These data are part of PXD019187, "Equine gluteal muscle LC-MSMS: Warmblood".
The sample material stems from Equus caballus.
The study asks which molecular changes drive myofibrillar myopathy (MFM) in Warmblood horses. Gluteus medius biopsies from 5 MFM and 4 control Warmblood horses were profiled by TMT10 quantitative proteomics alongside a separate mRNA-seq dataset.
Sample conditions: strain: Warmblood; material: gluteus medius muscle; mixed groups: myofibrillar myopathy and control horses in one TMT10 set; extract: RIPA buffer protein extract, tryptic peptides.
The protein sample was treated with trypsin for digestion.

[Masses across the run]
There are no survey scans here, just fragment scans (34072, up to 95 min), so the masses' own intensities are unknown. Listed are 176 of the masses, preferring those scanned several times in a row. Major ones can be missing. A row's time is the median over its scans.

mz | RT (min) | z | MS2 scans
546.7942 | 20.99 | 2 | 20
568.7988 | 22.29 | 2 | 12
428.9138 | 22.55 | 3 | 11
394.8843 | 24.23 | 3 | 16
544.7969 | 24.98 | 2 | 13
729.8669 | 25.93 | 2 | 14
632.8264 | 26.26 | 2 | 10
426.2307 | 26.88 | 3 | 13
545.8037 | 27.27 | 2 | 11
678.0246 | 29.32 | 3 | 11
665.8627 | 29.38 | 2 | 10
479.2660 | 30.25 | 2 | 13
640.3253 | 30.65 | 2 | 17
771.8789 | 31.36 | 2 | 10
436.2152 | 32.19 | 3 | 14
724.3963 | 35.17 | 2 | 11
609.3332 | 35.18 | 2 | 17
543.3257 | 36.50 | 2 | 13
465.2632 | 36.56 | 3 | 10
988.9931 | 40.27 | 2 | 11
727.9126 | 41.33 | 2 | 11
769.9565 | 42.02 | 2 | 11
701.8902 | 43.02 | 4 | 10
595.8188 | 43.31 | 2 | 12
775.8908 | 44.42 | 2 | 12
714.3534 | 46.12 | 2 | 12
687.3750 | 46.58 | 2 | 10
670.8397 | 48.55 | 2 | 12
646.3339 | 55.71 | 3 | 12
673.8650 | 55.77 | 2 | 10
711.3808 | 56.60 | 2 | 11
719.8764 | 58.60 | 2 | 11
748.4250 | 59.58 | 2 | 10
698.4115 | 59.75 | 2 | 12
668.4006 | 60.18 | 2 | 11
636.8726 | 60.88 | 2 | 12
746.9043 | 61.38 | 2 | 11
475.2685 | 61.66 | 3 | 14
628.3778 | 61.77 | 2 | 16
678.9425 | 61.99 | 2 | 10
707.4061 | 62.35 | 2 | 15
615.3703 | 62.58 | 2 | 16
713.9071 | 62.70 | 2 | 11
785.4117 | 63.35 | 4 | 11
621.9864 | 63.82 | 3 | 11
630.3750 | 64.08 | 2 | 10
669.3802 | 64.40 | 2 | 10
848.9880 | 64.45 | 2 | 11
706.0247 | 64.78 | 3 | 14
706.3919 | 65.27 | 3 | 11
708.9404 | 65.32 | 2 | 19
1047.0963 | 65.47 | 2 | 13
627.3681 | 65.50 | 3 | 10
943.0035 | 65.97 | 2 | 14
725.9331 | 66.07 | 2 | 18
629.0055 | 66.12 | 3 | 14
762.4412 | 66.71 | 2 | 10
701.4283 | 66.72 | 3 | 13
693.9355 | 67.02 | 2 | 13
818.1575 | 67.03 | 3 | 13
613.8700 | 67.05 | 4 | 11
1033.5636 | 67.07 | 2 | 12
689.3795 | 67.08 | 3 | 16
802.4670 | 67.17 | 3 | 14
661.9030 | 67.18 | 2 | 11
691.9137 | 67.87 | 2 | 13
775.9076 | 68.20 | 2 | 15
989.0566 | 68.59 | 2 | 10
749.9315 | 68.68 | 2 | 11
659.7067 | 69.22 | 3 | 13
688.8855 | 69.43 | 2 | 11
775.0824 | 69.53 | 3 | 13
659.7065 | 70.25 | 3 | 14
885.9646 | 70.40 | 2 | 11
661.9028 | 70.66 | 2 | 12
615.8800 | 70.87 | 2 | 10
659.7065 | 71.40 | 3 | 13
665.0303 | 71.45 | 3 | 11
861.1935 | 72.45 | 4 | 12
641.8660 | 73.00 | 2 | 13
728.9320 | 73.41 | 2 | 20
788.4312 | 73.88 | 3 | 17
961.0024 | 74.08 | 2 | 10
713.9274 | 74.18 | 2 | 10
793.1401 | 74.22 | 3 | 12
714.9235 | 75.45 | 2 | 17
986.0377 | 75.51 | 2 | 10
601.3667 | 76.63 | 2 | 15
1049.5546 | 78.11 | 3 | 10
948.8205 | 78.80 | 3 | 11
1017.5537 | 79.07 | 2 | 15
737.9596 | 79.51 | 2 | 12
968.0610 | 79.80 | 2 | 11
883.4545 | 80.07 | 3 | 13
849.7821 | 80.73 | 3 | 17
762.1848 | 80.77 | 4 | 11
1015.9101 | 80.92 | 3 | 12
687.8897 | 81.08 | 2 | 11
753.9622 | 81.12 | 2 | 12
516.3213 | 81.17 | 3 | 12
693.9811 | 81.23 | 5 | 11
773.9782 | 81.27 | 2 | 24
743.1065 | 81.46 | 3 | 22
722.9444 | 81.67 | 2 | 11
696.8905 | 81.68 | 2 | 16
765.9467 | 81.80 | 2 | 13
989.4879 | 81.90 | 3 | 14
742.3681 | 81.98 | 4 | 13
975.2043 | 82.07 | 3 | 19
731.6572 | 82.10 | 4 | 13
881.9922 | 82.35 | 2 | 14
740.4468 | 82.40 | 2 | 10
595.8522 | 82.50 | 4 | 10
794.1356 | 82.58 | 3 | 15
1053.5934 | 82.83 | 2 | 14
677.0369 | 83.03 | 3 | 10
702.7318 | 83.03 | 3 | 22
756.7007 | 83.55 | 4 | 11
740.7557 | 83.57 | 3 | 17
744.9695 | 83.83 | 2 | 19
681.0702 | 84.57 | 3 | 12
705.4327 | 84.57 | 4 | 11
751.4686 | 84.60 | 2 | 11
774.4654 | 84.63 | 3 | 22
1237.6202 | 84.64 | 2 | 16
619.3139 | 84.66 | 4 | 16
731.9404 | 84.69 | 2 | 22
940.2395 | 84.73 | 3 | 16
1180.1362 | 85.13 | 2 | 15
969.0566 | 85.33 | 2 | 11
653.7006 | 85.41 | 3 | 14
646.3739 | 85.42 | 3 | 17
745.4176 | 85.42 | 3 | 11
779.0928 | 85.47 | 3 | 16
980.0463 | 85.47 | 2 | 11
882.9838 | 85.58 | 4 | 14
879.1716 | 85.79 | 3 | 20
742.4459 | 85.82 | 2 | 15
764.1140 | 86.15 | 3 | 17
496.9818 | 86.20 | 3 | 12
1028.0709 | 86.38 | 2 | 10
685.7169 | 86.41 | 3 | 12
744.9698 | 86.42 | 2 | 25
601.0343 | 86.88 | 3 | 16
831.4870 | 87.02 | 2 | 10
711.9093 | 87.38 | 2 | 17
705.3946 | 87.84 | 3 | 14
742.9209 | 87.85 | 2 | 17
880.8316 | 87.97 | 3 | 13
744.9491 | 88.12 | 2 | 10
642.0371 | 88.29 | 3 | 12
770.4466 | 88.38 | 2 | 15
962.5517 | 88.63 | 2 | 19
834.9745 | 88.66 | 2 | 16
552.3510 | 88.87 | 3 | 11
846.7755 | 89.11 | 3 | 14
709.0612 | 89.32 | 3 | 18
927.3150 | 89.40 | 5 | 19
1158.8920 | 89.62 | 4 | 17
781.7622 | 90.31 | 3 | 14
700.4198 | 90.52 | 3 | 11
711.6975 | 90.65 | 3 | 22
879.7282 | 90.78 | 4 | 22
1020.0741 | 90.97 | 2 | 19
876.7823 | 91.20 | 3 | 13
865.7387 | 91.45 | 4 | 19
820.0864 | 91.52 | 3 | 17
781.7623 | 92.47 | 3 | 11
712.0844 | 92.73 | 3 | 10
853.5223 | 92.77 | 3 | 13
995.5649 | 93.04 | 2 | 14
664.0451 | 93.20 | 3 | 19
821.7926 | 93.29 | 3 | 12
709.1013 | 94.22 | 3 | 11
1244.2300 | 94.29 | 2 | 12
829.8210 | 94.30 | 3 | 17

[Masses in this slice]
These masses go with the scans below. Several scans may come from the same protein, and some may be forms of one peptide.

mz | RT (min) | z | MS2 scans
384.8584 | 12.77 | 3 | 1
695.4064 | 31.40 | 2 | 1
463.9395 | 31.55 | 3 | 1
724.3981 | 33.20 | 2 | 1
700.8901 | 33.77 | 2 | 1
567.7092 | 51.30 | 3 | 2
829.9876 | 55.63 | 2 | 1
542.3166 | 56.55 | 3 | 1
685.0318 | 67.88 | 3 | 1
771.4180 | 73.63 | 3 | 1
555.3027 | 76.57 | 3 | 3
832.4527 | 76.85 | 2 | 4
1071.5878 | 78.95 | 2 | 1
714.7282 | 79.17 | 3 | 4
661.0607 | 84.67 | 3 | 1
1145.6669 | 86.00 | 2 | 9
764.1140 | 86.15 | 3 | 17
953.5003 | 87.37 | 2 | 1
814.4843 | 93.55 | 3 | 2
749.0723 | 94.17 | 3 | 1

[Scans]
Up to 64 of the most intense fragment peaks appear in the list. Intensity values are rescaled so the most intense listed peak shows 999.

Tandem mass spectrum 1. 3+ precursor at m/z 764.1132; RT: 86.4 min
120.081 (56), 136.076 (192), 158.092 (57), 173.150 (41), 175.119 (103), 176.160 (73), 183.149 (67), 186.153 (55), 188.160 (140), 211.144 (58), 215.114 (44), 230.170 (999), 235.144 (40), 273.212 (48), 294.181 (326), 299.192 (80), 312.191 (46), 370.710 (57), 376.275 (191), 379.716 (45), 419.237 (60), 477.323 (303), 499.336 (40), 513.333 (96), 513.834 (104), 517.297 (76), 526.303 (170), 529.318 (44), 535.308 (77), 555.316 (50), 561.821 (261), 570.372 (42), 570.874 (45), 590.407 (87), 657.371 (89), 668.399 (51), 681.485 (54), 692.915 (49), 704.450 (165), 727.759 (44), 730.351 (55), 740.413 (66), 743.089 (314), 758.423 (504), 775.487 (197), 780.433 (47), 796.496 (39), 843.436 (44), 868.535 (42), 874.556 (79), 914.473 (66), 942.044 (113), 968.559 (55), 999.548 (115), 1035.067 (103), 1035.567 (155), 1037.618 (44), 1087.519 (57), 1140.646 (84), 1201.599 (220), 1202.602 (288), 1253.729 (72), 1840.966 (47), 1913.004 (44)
Fragment assignments:
y1	376.275
y2	477.323
y3	590.407
y4	704.450
y5	775.487
y6	874.556
y7	1037.618
b3	529.318
b4	657.371
b5	758.423
b7	968.559
b9	1140.646
b10	1253.729
b5-H2O	740.413
int. TPL-H2O	294.181
int. TPL	312.191
imm Y	136.076
whole tag	230.170
Leading candidate: [TMT6plex]-VAEQTPLTALYVANLTK[TMT6plex] [very strong]
From: Aldehyde dehydrogenase, mitochondrial (ALDH2, P12762)

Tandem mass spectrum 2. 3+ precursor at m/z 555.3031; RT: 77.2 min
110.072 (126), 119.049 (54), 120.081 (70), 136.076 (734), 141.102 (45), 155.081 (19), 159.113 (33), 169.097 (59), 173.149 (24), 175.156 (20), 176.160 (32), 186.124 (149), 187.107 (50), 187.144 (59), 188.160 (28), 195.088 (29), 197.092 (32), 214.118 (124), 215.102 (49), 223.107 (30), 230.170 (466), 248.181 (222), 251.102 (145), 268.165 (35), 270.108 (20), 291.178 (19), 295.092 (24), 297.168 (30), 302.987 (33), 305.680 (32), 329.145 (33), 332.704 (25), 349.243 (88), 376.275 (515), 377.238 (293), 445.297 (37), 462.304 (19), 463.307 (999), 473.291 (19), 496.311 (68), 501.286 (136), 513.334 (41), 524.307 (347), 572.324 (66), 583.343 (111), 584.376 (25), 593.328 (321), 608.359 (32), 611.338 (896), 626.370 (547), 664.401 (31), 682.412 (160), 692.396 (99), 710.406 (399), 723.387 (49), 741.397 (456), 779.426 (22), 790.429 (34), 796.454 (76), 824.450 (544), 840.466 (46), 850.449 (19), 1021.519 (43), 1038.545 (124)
Fragment assignments:
y1	376.275
y2	463.307
y3	626.370
y4	741.397
y5	840.466
b1	377.238
b2	524.307
b3	611.338
b4	710.406
b5	824.450
b7	1038.545
y2-H2O	445.297
y3-H2O	608.359
y4-H2O	723.387
b3-H2O	593.328
b4-H2O	692.396
b7-NH3	1021.519
a1	349.243
a2	496.311
a3	583.343
a4	682.412
a5	796.454
int. SV-CO	159.113
int. SV-H2O	169.097
int. VN-CO	186.124
int. SV	187.107
int. VN	214.118
int. VD	215.102
int. YS-CO	223.107
int. YS	251.102
int. NVD	329.145
imm F	120.081
imm Y	136.076
whole tag	230.170
Leading candidate: [TMT6plex]-FFSVNVDYSK[TMT6plex] [very strong]
From: Cytochrome c oxidase subunit NDUFA4 (NDUFA4, F6ZIP2)

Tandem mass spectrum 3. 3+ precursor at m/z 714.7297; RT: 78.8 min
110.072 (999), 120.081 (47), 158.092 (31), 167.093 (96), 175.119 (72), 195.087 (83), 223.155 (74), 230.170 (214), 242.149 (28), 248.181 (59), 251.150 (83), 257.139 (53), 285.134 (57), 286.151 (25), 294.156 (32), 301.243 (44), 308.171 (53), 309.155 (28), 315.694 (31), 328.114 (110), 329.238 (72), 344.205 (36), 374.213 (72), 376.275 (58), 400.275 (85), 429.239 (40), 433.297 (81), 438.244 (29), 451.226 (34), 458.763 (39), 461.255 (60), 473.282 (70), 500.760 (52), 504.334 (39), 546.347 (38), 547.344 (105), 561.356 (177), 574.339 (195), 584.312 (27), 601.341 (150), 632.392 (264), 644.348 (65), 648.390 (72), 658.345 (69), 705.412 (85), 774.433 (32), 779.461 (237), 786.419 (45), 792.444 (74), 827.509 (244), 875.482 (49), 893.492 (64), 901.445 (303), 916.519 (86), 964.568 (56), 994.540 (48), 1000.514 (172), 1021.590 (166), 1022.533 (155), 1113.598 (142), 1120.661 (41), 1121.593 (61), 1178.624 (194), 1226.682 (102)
Fragment assignments:
y1	175.119
y4	374.213
y5	473.282
y6	601.341
y8	827.509
y9	964.568
y10	1021.590
y11	1120.661
b1	329.238
b2	400.275
b3	547.344
b4	648.390
b5	705.412
b6	792.444
b7	893.492
b8	1022.533
b9	1121.593
b10	1178.624
b11++	658.345
y1-NH3	158.092
y3-NH3	286.151
y6-NH3	584.312
b6-H2O	774.433
b7-H2O	875.482
a1	301.243
a8	994.540
int. GH-CO	167.093
int. GH	195.087
int. HL-CO	223.155
int. IQ	242.149
int. HL	251.150
int. VGH	294.156
int. GHL	308.171
imm H	110.072
imm F	120.081
whole tag	230.170
Leading candidate: [TMT6plex]-VAFTGSTEVGHLIQVAAGR [very strong]
From: Aldehyde dehydrogenase, mitochondrial (ALDH2, P12762)

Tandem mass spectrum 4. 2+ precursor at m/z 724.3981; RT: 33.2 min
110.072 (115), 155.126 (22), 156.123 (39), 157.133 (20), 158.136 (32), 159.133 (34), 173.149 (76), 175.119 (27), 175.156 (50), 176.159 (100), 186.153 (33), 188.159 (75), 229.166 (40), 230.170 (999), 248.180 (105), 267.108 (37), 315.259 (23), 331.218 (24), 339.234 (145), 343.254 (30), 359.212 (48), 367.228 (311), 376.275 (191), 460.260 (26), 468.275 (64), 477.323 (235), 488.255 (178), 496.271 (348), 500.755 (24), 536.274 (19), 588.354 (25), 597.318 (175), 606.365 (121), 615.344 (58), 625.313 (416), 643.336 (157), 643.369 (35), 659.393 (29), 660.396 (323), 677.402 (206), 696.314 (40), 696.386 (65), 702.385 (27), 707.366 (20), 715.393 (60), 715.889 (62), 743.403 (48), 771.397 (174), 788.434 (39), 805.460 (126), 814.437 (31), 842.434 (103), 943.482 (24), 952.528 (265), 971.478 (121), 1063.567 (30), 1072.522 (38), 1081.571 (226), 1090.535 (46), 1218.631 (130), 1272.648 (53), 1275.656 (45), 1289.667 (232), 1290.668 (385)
Fragment assignments:
y1	376.275
y2	477.323
y3	606.365
y4	677.402
y5	805.460
y6	952.528
y7	1081.571
b1	367.228
b2	496.271
b3	643.336
b4	771.397
b5	842.434
b6	971.478
b7	1072.522
y3-H2O	588.354
y4-H2O	659.393
y5-NH3	788.434
y7-H2O	1063.567
a1	339.234
a2	468.275
a3	615.344
a4	743.403
a5	814.437
a6	943.482
parent-H2O++	715.393
parent-NH3++	715.889
imm H	110.072
whole tag	230.170
Leading candidate: [TMT6plex]-HEFQAETK[TMT6plex] [very strong]
From: Heat shock protein 75 kDa, mitochondrial (TRAP1, A0A9L0RFV7)

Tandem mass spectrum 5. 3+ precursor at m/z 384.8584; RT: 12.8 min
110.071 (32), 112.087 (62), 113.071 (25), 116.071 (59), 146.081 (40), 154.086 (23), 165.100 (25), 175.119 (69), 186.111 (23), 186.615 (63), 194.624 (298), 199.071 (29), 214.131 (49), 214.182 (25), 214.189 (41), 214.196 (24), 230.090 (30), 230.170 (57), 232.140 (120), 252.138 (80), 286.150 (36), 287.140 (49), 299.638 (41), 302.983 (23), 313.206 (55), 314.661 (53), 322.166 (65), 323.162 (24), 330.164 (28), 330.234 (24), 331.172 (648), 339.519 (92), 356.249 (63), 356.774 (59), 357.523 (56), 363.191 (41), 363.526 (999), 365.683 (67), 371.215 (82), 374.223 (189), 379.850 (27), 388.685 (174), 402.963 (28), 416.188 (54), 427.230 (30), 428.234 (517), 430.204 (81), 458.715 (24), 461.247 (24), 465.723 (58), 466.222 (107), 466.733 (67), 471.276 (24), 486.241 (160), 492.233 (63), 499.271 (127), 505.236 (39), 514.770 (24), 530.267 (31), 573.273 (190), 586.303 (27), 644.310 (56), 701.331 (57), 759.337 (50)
Fragment assignments:
y1	175.119
y2	232.140
y3++	194.624
y4++	252.138
y6++	331.172
y7++	388.685
b2	492.233
y2-H2O	214.131
y3-NH3	371.215
y3-NH3++	186.111
y4-NH3	486.241
y5-NH3	573.273
y5-NH3++	287.140
y6-NH3	644.310
y6-H2O++	322.166
y7-NH3	759.337
b2-CH4SO	428.234
b3-CH4SO	499.271
b4-CH4SO	586.303
b5-CH4SO	701.331
parent-CH4SO+++	363.526
int. SDRG	416.188
int. ASDR	430.204
imm R-NH3	112.087
whole tag	230.170
Leading candidate: [TMT6plex]-M[Oxidation]DASDRGR [very strong]
From: Aldehyde dehydrogenase, mitochondrial (ALDH2, P12762)

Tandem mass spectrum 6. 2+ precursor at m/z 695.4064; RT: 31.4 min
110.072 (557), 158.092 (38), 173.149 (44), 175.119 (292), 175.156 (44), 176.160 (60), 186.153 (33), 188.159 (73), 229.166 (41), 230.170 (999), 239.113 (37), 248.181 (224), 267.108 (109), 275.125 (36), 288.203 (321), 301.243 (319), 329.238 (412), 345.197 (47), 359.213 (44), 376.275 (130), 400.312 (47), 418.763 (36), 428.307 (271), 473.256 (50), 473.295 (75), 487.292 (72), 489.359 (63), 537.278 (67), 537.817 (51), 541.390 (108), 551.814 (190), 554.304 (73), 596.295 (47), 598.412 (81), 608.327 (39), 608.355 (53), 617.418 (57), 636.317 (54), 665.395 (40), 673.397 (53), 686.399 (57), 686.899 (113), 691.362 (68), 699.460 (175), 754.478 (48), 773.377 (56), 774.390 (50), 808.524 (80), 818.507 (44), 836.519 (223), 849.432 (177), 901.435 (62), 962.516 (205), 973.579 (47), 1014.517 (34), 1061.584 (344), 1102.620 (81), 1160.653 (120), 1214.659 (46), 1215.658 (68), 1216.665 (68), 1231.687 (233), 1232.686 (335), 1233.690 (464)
Fragment assignments:
y1	175.119
y2	288.203
y4	554.304
y5	691.362
y7	849.432
y8	962.516
y9	1061.584
b1	329.238
b2	428.307
b3	541.390
b4	598.412
b5	699.460
b6	836.519
b6++	418.763
b7	973.579
b7++	487.292
b8	1102.620
b8++	551.814
b9++	608.355
y1-NH3	158.092
y4-NH3	537.278
b6-H2O	818.507
a1	301.243
a2	400.312
a6	808.524
parent-H2O++	686.399
parent-NH3++	686.899
int. TH	239.113
int. HE	267.108
int. HH	275.125
imm H	110.072
whole tag	230.170
Leading candidate: [TMT6plex]-VVLGTHHELR [very strong]
From: Plasminogen (PLG, A0A9L0SQ87)

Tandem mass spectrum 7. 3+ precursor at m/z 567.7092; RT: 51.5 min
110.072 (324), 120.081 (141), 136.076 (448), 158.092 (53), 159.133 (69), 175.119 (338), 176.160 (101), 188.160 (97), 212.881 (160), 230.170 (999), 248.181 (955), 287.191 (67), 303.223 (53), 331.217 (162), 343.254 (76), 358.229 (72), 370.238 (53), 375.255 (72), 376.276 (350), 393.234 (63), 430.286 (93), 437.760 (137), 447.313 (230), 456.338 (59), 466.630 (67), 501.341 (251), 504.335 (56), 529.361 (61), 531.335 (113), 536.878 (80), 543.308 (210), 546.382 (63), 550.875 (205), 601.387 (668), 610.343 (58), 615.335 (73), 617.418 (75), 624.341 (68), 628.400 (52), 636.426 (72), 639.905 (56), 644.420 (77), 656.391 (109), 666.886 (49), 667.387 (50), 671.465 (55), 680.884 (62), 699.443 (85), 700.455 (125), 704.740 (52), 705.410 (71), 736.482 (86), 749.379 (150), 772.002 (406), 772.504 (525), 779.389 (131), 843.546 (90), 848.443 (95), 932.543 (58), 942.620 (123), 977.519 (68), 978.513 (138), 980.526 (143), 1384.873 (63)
Fragment assignments:
y1	376.276
y2	504.335
y3	601.387
y4	700.455
y5++	529.361
y7++	636.426
b1	331.217
b2	430.286
b3	531.335
b4	644.420
b5++	501.341
b6++	550.875
a1	303.223
int. VTIK[TMT6plex]	671.465
whole tag	230.170
Leading candidate: [TMT6plex]-TVTIK[TMT6plex]VPQK[TMT6plex] [very strong]
From: Aldehyde dehydrogenase, mitochondrial (ALDH2, P12762)

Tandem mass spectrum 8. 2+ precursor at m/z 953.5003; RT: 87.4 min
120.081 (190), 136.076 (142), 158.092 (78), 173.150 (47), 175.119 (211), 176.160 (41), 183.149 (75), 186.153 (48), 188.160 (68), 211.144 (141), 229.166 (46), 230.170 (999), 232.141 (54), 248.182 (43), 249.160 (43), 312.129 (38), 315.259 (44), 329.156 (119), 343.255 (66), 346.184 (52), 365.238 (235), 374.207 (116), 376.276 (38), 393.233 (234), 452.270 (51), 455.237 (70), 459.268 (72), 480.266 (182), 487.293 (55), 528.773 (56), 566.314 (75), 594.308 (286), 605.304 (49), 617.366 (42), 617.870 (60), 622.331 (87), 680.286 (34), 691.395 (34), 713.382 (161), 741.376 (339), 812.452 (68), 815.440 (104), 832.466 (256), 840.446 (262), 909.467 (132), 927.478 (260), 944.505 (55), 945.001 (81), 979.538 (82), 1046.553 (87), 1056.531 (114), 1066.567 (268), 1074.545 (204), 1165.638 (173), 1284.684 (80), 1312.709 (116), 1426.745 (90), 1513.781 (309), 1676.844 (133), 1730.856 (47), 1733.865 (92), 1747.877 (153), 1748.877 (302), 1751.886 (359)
Fragment assignments:
y1	175.119
y2	232.141
y3	346.184
y4	459.268
y5	622.331
y7	832.466
y8	979.538
y9	1066.567
y10	1165.638
y11	1312.709
y12	1426.745
y13	1513.781
b1	393.233
b2	480.266
b3	594.308
b4	741.376
b5	840.446
b6	927.478
b7	1074.545
b9	1284.684
y1-NH3	158.092
y3-NH3	329.156
y5-NH3	605.304
y7-NH3	815.440
b6-H2O	909.467
b7-H2O	1056.531
a1	365.238
a2	452.270
a3	566.314
a4	713.382
a5	812.452
a7	1046.553
parent-H2O++	944.505
parent-NH3++	945.001
int. PL-CO	183.149
int. PL	211.144
int. PLY	374.207
int. PLYL	487.293
imm F	120.081
imm Y	136.076
whole tag	230.170
Leading candidate: [TMT6plex]-YSNFVSFPLYLNGR [very strong]
From: Heat shock protein 75 kDa, mitochondrial (TRAP1, A0A9L0RFV7)

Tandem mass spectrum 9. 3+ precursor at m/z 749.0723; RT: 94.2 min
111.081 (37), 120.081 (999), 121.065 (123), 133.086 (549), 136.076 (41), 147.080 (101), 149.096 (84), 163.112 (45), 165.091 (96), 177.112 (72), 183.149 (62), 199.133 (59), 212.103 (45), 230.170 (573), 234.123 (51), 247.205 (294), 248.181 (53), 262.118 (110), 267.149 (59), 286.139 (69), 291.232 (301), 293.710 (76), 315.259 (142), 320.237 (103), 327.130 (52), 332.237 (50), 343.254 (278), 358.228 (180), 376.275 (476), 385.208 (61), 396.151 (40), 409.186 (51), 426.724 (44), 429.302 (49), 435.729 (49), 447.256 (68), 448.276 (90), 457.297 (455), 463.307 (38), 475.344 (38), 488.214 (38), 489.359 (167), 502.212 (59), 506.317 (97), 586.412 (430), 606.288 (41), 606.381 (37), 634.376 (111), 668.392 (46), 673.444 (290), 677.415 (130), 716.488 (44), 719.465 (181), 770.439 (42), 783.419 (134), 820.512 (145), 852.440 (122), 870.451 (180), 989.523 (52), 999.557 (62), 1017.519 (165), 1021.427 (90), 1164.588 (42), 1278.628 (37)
Fragment assignments:
y1	376.275
y2	489.359
y3	586.412
y3++	293.710
y4	673.444
y5	820.512
b1	358.228
b2	457.297
b4	668.392
b5	783.419
b6	870.451
b7	1017.519
b8	1164.588
b9	1278.628
b6-H2O	852.440
a2	429.302
a7	989.523
int. PN	212.103
int. FN-CO	234.123
int. FN	262.118
int. PND	327.130
int. FFN	409.186
imm F	120.081
whole tag	230.170
Leading candidate: [TMT6plex]-QVPNDSFFNFFSPLK[TMT6plex] [very strong]
From: Nucleosome assembly protein 1 like 4 (NAP1L4, A0A3Q2HV51)

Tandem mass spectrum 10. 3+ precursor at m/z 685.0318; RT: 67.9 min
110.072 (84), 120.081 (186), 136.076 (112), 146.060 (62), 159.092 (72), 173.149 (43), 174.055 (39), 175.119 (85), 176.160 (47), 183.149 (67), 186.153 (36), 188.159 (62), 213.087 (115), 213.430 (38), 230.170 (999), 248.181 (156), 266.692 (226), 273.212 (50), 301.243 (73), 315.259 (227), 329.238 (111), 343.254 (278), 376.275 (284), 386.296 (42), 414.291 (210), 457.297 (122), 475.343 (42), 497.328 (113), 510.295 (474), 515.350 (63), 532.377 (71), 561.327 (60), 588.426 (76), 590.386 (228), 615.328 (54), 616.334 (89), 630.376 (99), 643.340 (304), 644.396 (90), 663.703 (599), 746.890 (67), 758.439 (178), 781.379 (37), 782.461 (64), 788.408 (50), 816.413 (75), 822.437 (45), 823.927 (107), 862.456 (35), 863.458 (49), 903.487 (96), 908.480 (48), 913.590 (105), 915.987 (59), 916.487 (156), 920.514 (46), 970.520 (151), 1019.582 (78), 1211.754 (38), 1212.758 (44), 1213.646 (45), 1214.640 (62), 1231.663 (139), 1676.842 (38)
Fragment assignments:
y1	376.275
y2	532.377
y2++	266.692
y5	920.514
y6	1019.582
y6++	510.295
y8	1231.663
y8++	616.334
y10++	746.890
b1	343.254
b2	414.291
b3	561.327
b5	822.437
y2-NH3	515.350
y3-NH3	630.376
y5-NH3	903.487
y8-H2O	1213.646
y8-NH3	1214.640
b3-CH4SO	497.328
b4-CH4SO	644.396
b5-CH4SO	758.439
b7-CH4SO	970.520
a1	315.259
a2	386.296
parent-CH4SO+++	663.703
imm F	120.081
imm W	159.092
whole tag	230.170
Leading candidate: [TMT6plex]-LAM[Oxidation]FNPDVSWDRK[TMT6plex] [very strong]
From: Cytochrome c oxidase subunit NDUFA4 (NDUFA4, F6ZIP2)

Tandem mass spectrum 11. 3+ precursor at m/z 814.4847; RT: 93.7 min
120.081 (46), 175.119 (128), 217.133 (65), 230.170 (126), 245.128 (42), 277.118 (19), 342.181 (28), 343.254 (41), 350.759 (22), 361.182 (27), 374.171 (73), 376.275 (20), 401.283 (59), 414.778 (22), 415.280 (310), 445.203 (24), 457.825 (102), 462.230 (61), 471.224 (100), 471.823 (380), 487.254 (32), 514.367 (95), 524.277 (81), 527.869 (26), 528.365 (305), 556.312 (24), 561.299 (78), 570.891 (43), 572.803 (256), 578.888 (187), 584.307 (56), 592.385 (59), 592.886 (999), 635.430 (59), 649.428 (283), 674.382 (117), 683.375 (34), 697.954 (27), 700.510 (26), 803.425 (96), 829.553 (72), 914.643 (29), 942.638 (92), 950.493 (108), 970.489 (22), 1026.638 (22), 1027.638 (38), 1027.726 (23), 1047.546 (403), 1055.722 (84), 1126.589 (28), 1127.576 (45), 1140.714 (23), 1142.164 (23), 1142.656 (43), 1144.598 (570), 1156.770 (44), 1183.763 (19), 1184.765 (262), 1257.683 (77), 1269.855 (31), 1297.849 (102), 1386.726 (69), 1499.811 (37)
Fragment assignments: none made
Leading candidate: unassigned

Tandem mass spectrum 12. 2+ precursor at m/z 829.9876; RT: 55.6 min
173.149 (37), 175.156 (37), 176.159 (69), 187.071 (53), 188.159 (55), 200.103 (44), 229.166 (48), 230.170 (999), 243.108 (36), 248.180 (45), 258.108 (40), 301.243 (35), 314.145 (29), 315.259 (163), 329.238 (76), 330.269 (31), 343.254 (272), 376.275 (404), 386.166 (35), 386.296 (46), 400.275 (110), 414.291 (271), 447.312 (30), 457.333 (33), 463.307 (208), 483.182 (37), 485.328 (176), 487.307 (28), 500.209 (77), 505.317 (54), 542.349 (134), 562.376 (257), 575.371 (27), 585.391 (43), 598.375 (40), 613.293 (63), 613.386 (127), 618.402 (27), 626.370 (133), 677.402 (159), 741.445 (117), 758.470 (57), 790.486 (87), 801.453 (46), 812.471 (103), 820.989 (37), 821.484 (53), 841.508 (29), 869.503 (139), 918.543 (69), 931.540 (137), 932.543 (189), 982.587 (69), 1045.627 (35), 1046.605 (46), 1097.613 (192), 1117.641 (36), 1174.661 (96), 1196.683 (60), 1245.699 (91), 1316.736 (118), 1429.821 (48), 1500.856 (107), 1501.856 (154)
Fragment assignments:
y1	376.275
y2	463.307
y3	562.376
y4	677.402
y5	790.486
y6	918.543
y7	1046.605
y8	1117.641
y9	1174.661
y10	1245.699
y11	1316.736
b1	343.254
b2	414.291
b3	485.328
b4	542.349
b5	613.386
b6	741.445
b7	869.503
b8	982.587
b9	1097.613
b10	1196.683
a1	315.259
a2	386.296
a3	457.333
a5	585.391
a7	841.508
parent-H2O++	820.989
parent-NH3++	821.484
int. AQ	200.103
whole tag	230.170
Leading candidate: [TMT6plex]-LAAGAQQIDVSK[TMT6plex] [very strong]
From: Plasminogen (PLG, A0A9L0SQ87)

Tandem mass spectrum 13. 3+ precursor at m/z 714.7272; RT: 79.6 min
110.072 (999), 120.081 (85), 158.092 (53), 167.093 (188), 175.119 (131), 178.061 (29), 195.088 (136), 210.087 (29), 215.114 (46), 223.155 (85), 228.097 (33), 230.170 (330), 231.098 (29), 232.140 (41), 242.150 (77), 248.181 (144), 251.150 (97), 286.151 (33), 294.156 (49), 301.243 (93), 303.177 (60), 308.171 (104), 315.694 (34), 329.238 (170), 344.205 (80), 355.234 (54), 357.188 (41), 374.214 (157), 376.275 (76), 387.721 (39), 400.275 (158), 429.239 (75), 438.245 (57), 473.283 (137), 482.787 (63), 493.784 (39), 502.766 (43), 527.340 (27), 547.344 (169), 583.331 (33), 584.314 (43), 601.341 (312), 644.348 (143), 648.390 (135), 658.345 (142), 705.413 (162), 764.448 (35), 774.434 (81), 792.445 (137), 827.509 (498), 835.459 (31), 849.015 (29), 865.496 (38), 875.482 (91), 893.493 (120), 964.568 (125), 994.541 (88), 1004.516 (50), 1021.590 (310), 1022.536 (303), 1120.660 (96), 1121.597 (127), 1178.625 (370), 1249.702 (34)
Same precursor as scan 3. Recurring here: that scan's y1, y4, y5, y6, y8, y9, y10 and y11.
Fragment assignments:
y1	175.119
y2	232.140
y3	303.177
y4	374.214
y5	473.283
y6	601.341
y8	827.509
y9	964.568
y9++	482.787
y10	1021.590
y11	1120.660
y12	1249.702
b1	329.238
b2	400.275
b3	547.344
b4	648.390
b5	705.413
b6	792.445
b7	893.493
b8	1022.536
b9	1121.597
b10	1178.625
b11++	658.345
b14++	835.459
y1-NH3	158.092
y2-NH3	215.114
y3-NH3	286.151
y4-NH3	357.188
y6-NH3	584.314
b6-H2O	774.434
b7-H2O	875.482
b8-H2O	1004.516
a1	301.243
a6	764.448
a7	865.496
a8	994.541
int. GH-CO	167.093
int. GH	195.088
int. HL-CO	223.155
int. TE	231.098
int. IQ	242.150
int. HL	251.150
int. VGH	294.156
int. GHL	308.171
int. LIQ	355.234
imm H	110.072
imm F	120.081
whole tag	230.170
Leading candidate: [TMT6plex]-VAFTGSTEVGHLIQVAAGR [very strong]
From: Aldehyde dehydrogenase, mitochondrial (ALDH2, P12762)

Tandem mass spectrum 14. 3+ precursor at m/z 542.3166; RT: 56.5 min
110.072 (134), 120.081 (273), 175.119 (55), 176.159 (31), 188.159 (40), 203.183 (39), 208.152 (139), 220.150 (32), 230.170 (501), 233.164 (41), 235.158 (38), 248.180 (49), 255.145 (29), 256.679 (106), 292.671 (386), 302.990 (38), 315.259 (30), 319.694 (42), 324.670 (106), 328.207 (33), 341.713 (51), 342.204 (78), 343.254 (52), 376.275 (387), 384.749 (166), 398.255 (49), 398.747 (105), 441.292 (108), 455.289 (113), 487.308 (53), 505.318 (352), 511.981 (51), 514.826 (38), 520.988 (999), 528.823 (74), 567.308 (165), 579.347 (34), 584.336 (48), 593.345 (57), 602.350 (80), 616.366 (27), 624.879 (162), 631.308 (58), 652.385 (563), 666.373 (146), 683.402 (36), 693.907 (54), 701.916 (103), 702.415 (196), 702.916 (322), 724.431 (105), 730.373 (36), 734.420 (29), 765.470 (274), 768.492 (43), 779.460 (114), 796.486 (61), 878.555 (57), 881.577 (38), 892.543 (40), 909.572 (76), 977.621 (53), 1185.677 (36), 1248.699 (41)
Fragment assignments:
y1	376.275
y2	505.318
y3	652.385
y4	765.470
y5	878.555
y6	977.621
y8++	624.879
b3++	324.670
y2-H2O	487.308
y8-NH3++	616.366
b3-CH4SO	584.336
b3-NH3	631.308
b4-CH4SO	683.402
b4-NH3	730.373
b5-CH4SO	796.486
b6-CH4SO	909.572
b8-CH4SO	1185.677
parent-CH4SO+++	520.988
imm F	120.081
whole tag	230.170
Leading candidate: [TMT6plex]-M[Oxidation]RDVILFEK[TMT6plex] [very strong]
From: Plasminogen (PLG, A0A9L0SQ87)

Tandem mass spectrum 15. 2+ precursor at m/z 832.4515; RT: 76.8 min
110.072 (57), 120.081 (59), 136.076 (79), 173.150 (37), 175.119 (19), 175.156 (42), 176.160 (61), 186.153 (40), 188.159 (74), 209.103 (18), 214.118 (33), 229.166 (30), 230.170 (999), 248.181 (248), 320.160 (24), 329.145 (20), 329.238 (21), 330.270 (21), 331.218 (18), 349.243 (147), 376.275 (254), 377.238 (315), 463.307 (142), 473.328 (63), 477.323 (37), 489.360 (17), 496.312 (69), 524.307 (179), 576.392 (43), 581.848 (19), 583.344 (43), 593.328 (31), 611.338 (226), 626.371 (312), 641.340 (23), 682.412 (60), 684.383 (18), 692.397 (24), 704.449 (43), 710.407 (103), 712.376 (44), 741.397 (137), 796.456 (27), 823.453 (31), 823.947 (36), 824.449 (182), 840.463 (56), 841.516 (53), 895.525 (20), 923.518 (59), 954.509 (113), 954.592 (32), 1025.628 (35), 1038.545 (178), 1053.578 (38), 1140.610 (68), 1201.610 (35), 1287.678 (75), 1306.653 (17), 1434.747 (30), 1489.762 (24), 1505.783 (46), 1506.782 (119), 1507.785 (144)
The same neutral mass as scan 2, in a different charge state and at about the same time. Shared peaks include scan 2's b4, b5, b7, y1, y2, y3, y4 and y5.
Fragment assignments:
y1	376.275
y2	463.307
y3	626.371
y4	741.397
y5	840.463
y6	954.509
y7	1053.578
y8	1140.610
y9	1287.678
b1	377.238
b2	524.307
b3	611.338
b4	710.407
b5	824.449
b6	923.518
b7	1038.545
b8	1201.610
b3-H2O	593.328
b4-H2O	692.397
a1	349.243
a2	496.312
a3	583.344
a4	682.412
a5	796.456
a6	895.525
parent-H2O++	823.453
parent-NH3++	823.947
int. VN	214.118
int. NVD	329.145
imm F	120.081
imm Y	136.076
whole tag	230.170
Leading candidate: [TMT6plex]-FFSVNVDYSK[TMT6plex] [very strong]
From: Cytochrome c oxidase subunit NDUFA4 (NDUFA4, F6ZIP2)

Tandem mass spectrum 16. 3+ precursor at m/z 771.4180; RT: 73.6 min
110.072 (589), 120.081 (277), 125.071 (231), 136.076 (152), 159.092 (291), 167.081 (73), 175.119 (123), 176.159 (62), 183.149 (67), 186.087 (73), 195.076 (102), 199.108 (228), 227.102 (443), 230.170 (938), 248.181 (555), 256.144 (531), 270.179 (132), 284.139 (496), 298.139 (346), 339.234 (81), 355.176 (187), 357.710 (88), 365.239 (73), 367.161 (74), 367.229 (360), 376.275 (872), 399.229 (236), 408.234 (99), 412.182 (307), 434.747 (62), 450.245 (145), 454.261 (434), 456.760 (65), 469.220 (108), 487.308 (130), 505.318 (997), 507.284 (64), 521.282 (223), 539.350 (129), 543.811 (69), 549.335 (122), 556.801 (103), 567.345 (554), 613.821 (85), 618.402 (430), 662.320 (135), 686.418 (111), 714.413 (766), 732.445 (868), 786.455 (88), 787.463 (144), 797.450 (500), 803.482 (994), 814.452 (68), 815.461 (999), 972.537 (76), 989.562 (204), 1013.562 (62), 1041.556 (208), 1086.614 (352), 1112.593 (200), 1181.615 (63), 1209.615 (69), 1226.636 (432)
Fragment assignments:
y1	376.275
y2	505.318
y3	618.402
y4	732.445
y5	803.482
y6	989.562
y7	1086.614
y7++	543.811
b1	367.229
b2	454.261
b3	567.345
b4	714.413
b4++	357.710
b5	815.461
b5++	408.234
b6++	456.760
b7	1041.556
b7++	521.282
b8	1112.593
b8++	556.801
b9	1226.636
b9++	613.821
y2-H2O	487.308
y5-NH3	786.455
y6-NH3	972.537
b3-H2O	549.335
b5-H2O	797.450
b5-H2O++	399.229
b9-NH3	1209.615
a1	339.234
a3	539.350
a4	686.418
a5	787.463
a7	1013.562
int. AN	186.087
int. TP	199.108
int. PE	227.102
int. PW-CO	256.144
int. PW	284.139
int. PEA	298.139
int. PWA	355.176
int. PEAN	412.182
int. ANPW	469.220
imm H	110.072
imm F	120.081
imm W	159.092
whole tag	230.170
Leading candidate: [TMT6plex]-HSIFTPEANPWANLEK[TMT6plex] [very strong]
From: Plasminogen (PLG, A0A9L0SQ87)

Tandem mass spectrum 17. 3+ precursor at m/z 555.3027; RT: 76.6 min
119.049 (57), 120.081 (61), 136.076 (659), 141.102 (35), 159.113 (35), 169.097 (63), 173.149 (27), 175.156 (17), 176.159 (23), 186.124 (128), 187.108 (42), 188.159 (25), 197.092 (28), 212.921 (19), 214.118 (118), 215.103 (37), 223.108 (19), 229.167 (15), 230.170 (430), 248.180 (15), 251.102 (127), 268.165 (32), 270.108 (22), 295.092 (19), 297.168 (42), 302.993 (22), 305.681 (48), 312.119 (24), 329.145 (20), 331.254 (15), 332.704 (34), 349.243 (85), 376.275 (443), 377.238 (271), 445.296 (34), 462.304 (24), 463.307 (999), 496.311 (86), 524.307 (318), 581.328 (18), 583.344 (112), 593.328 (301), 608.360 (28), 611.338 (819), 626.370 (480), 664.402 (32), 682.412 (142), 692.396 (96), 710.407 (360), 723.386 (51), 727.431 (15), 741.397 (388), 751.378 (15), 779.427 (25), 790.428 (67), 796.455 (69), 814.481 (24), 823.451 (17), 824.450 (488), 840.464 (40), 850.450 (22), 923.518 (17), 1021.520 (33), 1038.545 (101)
Same precursor as scan 2. The peaks in common include that scan's b4, b5, b7, y1, y2, y3, y4 and y5.
Fragment assignments:
y1	376.275
y2	463.307
y3	626.370
y4	741.397
y5	840.464
b1	377.238
b2	524.307
b3	611.338
b4	710.407
b5	824.450
b6	923.518
b7	1038.545
y2-H2O	445.296
y3-H2O	608.360
y4-H2O	723.386
b3-H2O	593.328
b4-H2O	692.396
b7-NH3	1021.520
a1	349.243
a2	496.311
a3	583.344
a4	682.412
a5	796.455
int. SV-CO	159.113
int. SV-H2O	169.097
int. VN-CO	186.124
int. SV	187.108
int. VN	214.118
int. VD	215.103
int. YS-CO	223.108
int. YS	251.102
int. NVD	329.145
imm F	120.081
imm Y	136.076
whole tag	230.170
Leading candidate: [TMT6plex]-FFSVNVDYSK[TMT6plex] [very strong]
From: Cytochrome c oxidase subunit NDUFA4 (NDUFA4, F6ZIP2)

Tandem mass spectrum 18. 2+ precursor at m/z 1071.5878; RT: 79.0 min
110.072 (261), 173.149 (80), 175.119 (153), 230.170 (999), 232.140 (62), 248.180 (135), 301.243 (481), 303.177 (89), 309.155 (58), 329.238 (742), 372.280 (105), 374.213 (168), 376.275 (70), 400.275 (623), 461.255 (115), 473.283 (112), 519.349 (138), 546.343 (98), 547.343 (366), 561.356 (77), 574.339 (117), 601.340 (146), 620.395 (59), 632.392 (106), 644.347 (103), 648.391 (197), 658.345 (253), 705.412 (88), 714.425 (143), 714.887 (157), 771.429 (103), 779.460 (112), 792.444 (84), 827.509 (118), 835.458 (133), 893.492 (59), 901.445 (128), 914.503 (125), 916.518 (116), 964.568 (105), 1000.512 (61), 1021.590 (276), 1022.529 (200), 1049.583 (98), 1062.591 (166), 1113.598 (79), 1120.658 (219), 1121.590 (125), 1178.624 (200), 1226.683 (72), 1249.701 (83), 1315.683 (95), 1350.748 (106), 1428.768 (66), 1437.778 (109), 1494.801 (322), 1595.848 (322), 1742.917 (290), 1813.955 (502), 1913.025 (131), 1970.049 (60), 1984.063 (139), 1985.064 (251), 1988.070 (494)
Same neutral mass as scan 13, in a different charge state. Shared peaks include that scan's y4, y5, y6, y8, y9, y10, y11 and y12.
Fragment assignments:
y1	175.119
y2	232.140
y3	303.177
y4	374.213
y5	473.283
y6	601.340
y7	714.425
y8	827.509
y9	964.568
y10	1021.590
y11	1120.658
y12	1249.701
y13	1350.748
y14	1437.778
y15	1494.801
y16	1595.848
y17	1742.917
y18	1813.955
b1	329.238
b2	400.275
b3	547.343
b4	648.391
b5	705.412
b6	792.444
b7	893.492
b8	1022.529
b10	1178.624
b11	1315.683
b11++	658.345
b12	1428.768
b12++	714.887
b13++	771.429
b14++	835.458
a1	301.243
a2	372.280
a3	519.349
a4	620.395
parent-H2O++	1062.591
imm H	110.072
whole tag	230.170
Leading candidate: [TMT6plex]-VAFTGSTEVGHLIQVAAGR [very strong]
From: Aldehyde dehydrogenase, mitochondrial (ALDH2, P12762)

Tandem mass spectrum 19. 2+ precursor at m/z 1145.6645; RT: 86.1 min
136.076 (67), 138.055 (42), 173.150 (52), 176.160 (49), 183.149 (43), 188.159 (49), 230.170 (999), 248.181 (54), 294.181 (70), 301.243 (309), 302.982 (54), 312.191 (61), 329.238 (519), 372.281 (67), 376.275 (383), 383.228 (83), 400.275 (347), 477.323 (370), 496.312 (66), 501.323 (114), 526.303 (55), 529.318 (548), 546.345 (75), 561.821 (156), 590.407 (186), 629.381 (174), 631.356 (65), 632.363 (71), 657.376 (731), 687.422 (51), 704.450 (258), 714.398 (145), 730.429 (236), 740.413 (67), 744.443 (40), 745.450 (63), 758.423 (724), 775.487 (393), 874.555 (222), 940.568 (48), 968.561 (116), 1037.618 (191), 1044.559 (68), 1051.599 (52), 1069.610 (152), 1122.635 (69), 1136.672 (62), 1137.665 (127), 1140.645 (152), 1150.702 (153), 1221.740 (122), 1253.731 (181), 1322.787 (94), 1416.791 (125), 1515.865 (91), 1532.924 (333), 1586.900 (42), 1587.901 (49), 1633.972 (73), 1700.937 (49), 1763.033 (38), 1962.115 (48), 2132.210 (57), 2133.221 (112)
The same neutral mass as scan 1, in a different charge state and at about the same time. Recurring here: scan 1's b10, y1, y2, y3, y4, y5, y6 and y7.
Fragment assignments:
y1	376.275
y2	477.323
y3	590.407
y4	704.450
y5	775.487
y6	874.555
y7	1037.618
y8	1150.702
y9	1221.740
y10	1322.787
y12	1532.924
y13	1633.972
y16	1962.115
b1	329.238
b2	400.275
b3	529.318
b4	657.376
b5	758.423
b7	968.561
b8	1069.610
b9	1140.645
b10	1253.731
b11	1416.791
b12	1515.865
b13	1586.900
b14	1700.937
y4-NH3	687.422
b5-H2O	740.413
b8-H2O	1051.599
b9-H2O	1122.635
a1	301.243
a2	372.281
a3	501.323
a4	629.381
a5	730.429
a7	940.568
parent-H2O++	1136.672
int. TPL-H2O	294.181
int. TPL	312.191
int. PLTA	383.228
int. PLTAL	496.312
imm Y	136.076
whole tag	230.170
b13 13C	1587.901
Leading candidate: [TMT6plex]-VAEQTPLTALYVANLTK[TMT6plex] [very strong]
From: Aldehyde dehydrogenase, mitochondrial (ALDH2, P12762)

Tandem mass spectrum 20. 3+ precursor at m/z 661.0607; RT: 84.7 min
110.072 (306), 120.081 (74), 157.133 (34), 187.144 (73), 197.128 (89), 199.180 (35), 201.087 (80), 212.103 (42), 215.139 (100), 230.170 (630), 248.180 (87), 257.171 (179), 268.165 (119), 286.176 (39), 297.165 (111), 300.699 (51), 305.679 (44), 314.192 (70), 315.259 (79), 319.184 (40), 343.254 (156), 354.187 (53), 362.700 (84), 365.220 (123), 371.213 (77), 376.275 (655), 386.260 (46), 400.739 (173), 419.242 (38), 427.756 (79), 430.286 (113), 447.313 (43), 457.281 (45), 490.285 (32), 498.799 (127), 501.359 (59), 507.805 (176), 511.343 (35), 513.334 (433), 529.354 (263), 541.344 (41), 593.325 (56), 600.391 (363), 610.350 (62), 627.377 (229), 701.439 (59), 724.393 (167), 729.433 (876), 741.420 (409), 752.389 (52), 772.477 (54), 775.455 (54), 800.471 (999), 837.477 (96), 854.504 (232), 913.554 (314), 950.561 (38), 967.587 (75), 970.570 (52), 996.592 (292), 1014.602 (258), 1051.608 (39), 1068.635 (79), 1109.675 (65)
Fragment assignments:
y1	376.275
y2	513.334
y2++	257.171
y3	627.377
y3++	314.192
y4	741.420
y4++	371.213
y5	854.504
y5++	427.756
y6	967.587
y7	1068.635
b1	343.254
b2	430.286
b3	529.354
b4	600.391
b5	729.433
b6	800.471
b7	913.554
b8	1014.602
y3-NH3	610.350
y3-NH3++	305.679
y4-NH3	724.393
y4-NH3++	362.700
y5-NH3	837.477
y5-NH3++	419.242
y6-NH3	950.561
y7-NH3	1051.608
b3-H2O	511.343
b8-H2O	996.592
b9-H2O	1109.675
a1	315.259
a3	501.359
a5	701.439
a6	772.477
int. LT-CO	187.144
int. LT-H2O	197.128
int. AE	201.087
int. LT	215.139
int. ALT-H2O	268.165
int. ALT	286.176
imm H	110.072
whole tag	230.170
Leading candidate: [TMT6plex]-ISVAEALTLLNNHK[TMT6plex] [very strong]
From: NADH dehydrogenase [ubiquinone] 1 alpha subcomplex assembly factor 4 (NDUFAF4, F6UT45)

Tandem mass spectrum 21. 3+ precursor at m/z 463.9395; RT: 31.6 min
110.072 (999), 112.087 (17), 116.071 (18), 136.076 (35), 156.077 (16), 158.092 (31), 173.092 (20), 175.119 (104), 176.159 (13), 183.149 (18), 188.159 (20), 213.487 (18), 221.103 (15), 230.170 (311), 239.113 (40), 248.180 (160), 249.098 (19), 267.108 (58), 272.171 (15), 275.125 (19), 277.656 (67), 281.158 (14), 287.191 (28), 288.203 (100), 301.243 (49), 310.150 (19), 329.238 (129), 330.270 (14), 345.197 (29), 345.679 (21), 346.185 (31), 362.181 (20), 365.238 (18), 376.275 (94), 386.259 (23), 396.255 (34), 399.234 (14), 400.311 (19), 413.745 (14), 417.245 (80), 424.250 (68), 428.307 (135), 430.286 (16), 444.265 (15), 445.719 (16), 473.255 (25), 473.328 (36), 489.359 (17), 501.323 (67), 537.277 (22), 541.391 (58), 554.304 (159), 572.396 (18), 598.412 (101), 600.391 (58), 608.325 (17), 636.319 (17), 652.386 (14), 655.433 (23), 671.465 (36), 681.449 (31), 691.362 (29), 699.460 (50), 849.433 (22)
The same neutral mass as scan 6, in a different charge state and at about the same time. Shared peaks include scan 6's b3, b4, b5, y1, y2, y4, y5 and y7.
Fragment assignments:
y1	175.119
y2	288.203
y3	417.245
y4	554.304
y4++	277.656
y5	691.362
y5++	346.185
y7	849.433
b1	329.238
b2	428.307
b3	541.391
b4	598.412
b5	699.460
y1-NH3	158.092
y3-H2O	399.234
y4-NH3	537.277
b5-H2O	681.449
a1	301.243
a2	400.311
a5	671.465
int. TH-H2O	221.103
int. TH	239.113
int. HE-H2O	249.098
int. HE	267.108
int. HH	275.125
imm H	110.072
imm R-NH3	112.087
whole tag	230.170
Leading candidate: [TMT6plex]-VVLGTHHELR [very strong]
From: Plasminogen (PLG, A0A9L0SQ87)

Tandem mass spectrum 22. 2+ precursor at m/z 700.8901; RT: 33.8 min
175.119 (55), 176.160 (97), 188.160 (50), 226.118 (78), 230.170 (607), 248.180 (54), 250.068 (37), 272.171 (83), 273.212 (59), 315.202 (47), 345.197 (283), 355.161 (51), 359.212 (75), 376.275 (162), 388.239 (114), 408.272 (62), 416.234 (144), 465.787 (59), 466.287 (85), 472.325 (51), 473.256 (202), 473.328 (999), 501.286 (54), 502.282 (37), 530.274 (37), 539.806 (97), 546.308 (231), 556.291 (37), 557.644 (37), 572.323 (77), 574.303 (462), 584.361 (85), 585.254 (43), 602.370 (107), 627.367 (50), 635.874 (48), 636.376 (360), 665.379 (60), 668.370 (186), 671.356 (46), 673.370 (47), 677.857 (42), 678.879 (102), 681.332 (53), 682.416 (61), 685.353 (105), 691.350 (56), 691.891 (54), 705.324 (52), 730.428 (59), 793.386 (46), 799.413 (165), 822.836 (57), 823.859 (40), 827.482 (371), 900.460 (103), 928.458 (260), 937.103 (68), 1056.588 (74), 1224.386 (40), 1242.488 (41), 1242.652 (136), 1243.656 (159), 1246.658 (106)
Fragment assignments:
y1	376.275
y2	473.328
y3	602.370
y4	730.428
y5	827.482
y8	1056.588
b1	345.197
b2	416.234
b3	473.256
b4	574.303
b5	671.356
b6	799.413
b7	928.458
y3-H2O	584.361
b4-H2O	556.291
a2	388.239
a4	546.308
a7	900.460
parent-H2O++	691.891
int. PQ	226.118
int. PQE	355.161
whole tag	230.170
Leading candidate: [TMT6plex]-DAGTPQEPK[TMT6plex] [very strong]
From: NADH dehydrogenase [ubiquinone] 1 alpha subcomplex assembly factor 4 (NDUFAF4, F6UT45)

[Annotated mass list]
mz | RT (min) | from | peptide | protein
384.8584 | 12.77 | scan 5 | [TMT6plex]-M[Oxidation]DASDRGR | ALDH2
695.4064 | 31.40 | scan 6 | [TMT6plex]-VVLGTHHELR | PLG
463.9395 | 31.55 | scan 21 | [TMT6plex]-VVLGTHHELR | PLG
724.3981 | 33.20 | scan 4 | [TMT6plex]-HEFQAETK[TMT6plex] | TRAP1
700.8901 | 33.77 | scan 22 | [TMT6plex]-DAGTPQEPK[TMT6plex] | NDUFAF4
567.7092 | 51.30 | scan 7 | [TMT6plex]-TVTIK[TMT6plex]VPQK[TMT6plex] | ALDH2
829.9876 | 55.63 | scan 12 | [TMT6plex]-LAAGAQQIDVSK[TMT6plex] | PLG
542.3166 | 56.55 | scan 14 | [TMT6plex]-M[Oxidation]RDVILFEK[TMT6plex] | PLG
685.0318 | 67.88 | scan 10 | [TMT6plex]-LAM[Oxidation]FNPDVSWDRK[TMT6plex] | NDUFA4
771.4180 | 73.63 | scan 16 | [TMT6plex]-HSIFTPEANPWANLEK[TMT6plex] | PLG
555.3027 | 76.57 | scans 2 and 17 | [TMT6plex]-FFSVNVDYSK[TMT6plex] | NDUFA4
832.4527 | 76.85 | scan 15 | [TMT6plex]-FFSVNVDYSK[TMT6plex] | NDUFA4
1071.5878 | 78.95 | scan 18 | [TMT6plex]-VAFTGSTEVGHLIQVAAGR | ALDH2
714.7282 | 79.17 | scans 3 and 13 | [TMT6plex]-VAFTGSTEVGHLIQVAAGR | ALDH2
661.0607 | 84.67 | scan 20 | [TMT6plex]-ISVAEALTLLNNHK[TMT6plex] | NDUFAF4
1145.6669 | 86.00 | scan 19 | [TMT6plex]-VAEQTPLTALYVANLTK[TMT6plex] | ALDH2
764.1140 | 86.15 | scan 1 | [TMT6plex]-VAEQTPLTALYVANLTK[TMT6plex] | ALDH2
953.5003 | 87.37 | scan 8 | [TMT6plex]-YSNFVSFPLYLNGR | TRAP1
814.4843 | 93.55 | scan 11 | unknown | -
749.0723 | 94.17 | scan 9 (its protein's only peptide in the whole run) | [TMT6plex]-QVPNDSFFNFFSPLK[TMT6plex] | NAP1L4 (rests on one peptide)

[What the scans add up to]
- Scans 1, 3, 5, 7, 13, 18 and 19: 4 peptides of Aldehyde dehydrogenase, mitochondrial (ALDH2, P12762). These scans cover residues 79-86, 193-209, 241-259 and 490-498 of its 500 residues.
- Scans 2, 10, 15 and 17: 2 peptides of Cytochrome c oxidase subunit NDUFA4 (NDUFA4, F6ZIP2). These scans cover residues 36-48 and 65-74 of its 82 residues.
- Scans 4 and 8: 2 peptides of Heat shock protein 75 kDa, mitochondrial (TRAP1, A0A9L0RFV7). These scans cover residues 128-135 and 317-330 of its 744 residues.
- Scans 6, 12, 14, 16 and 21: 4 peptides of Plasminogen (PLG, A0A9L0SQ87). These scans cover residues 155-163, 581-596 and 703-724 of its 878 residues.
- Scans 20 and 22: 2 peptides of NADH dehydrogenase [ubiquinone] 1 alpha subcomplex assembly factor 4 (NDUFAF4, F6UT45). These scans cover residues 110-118 and 141-154 of its 202 residues.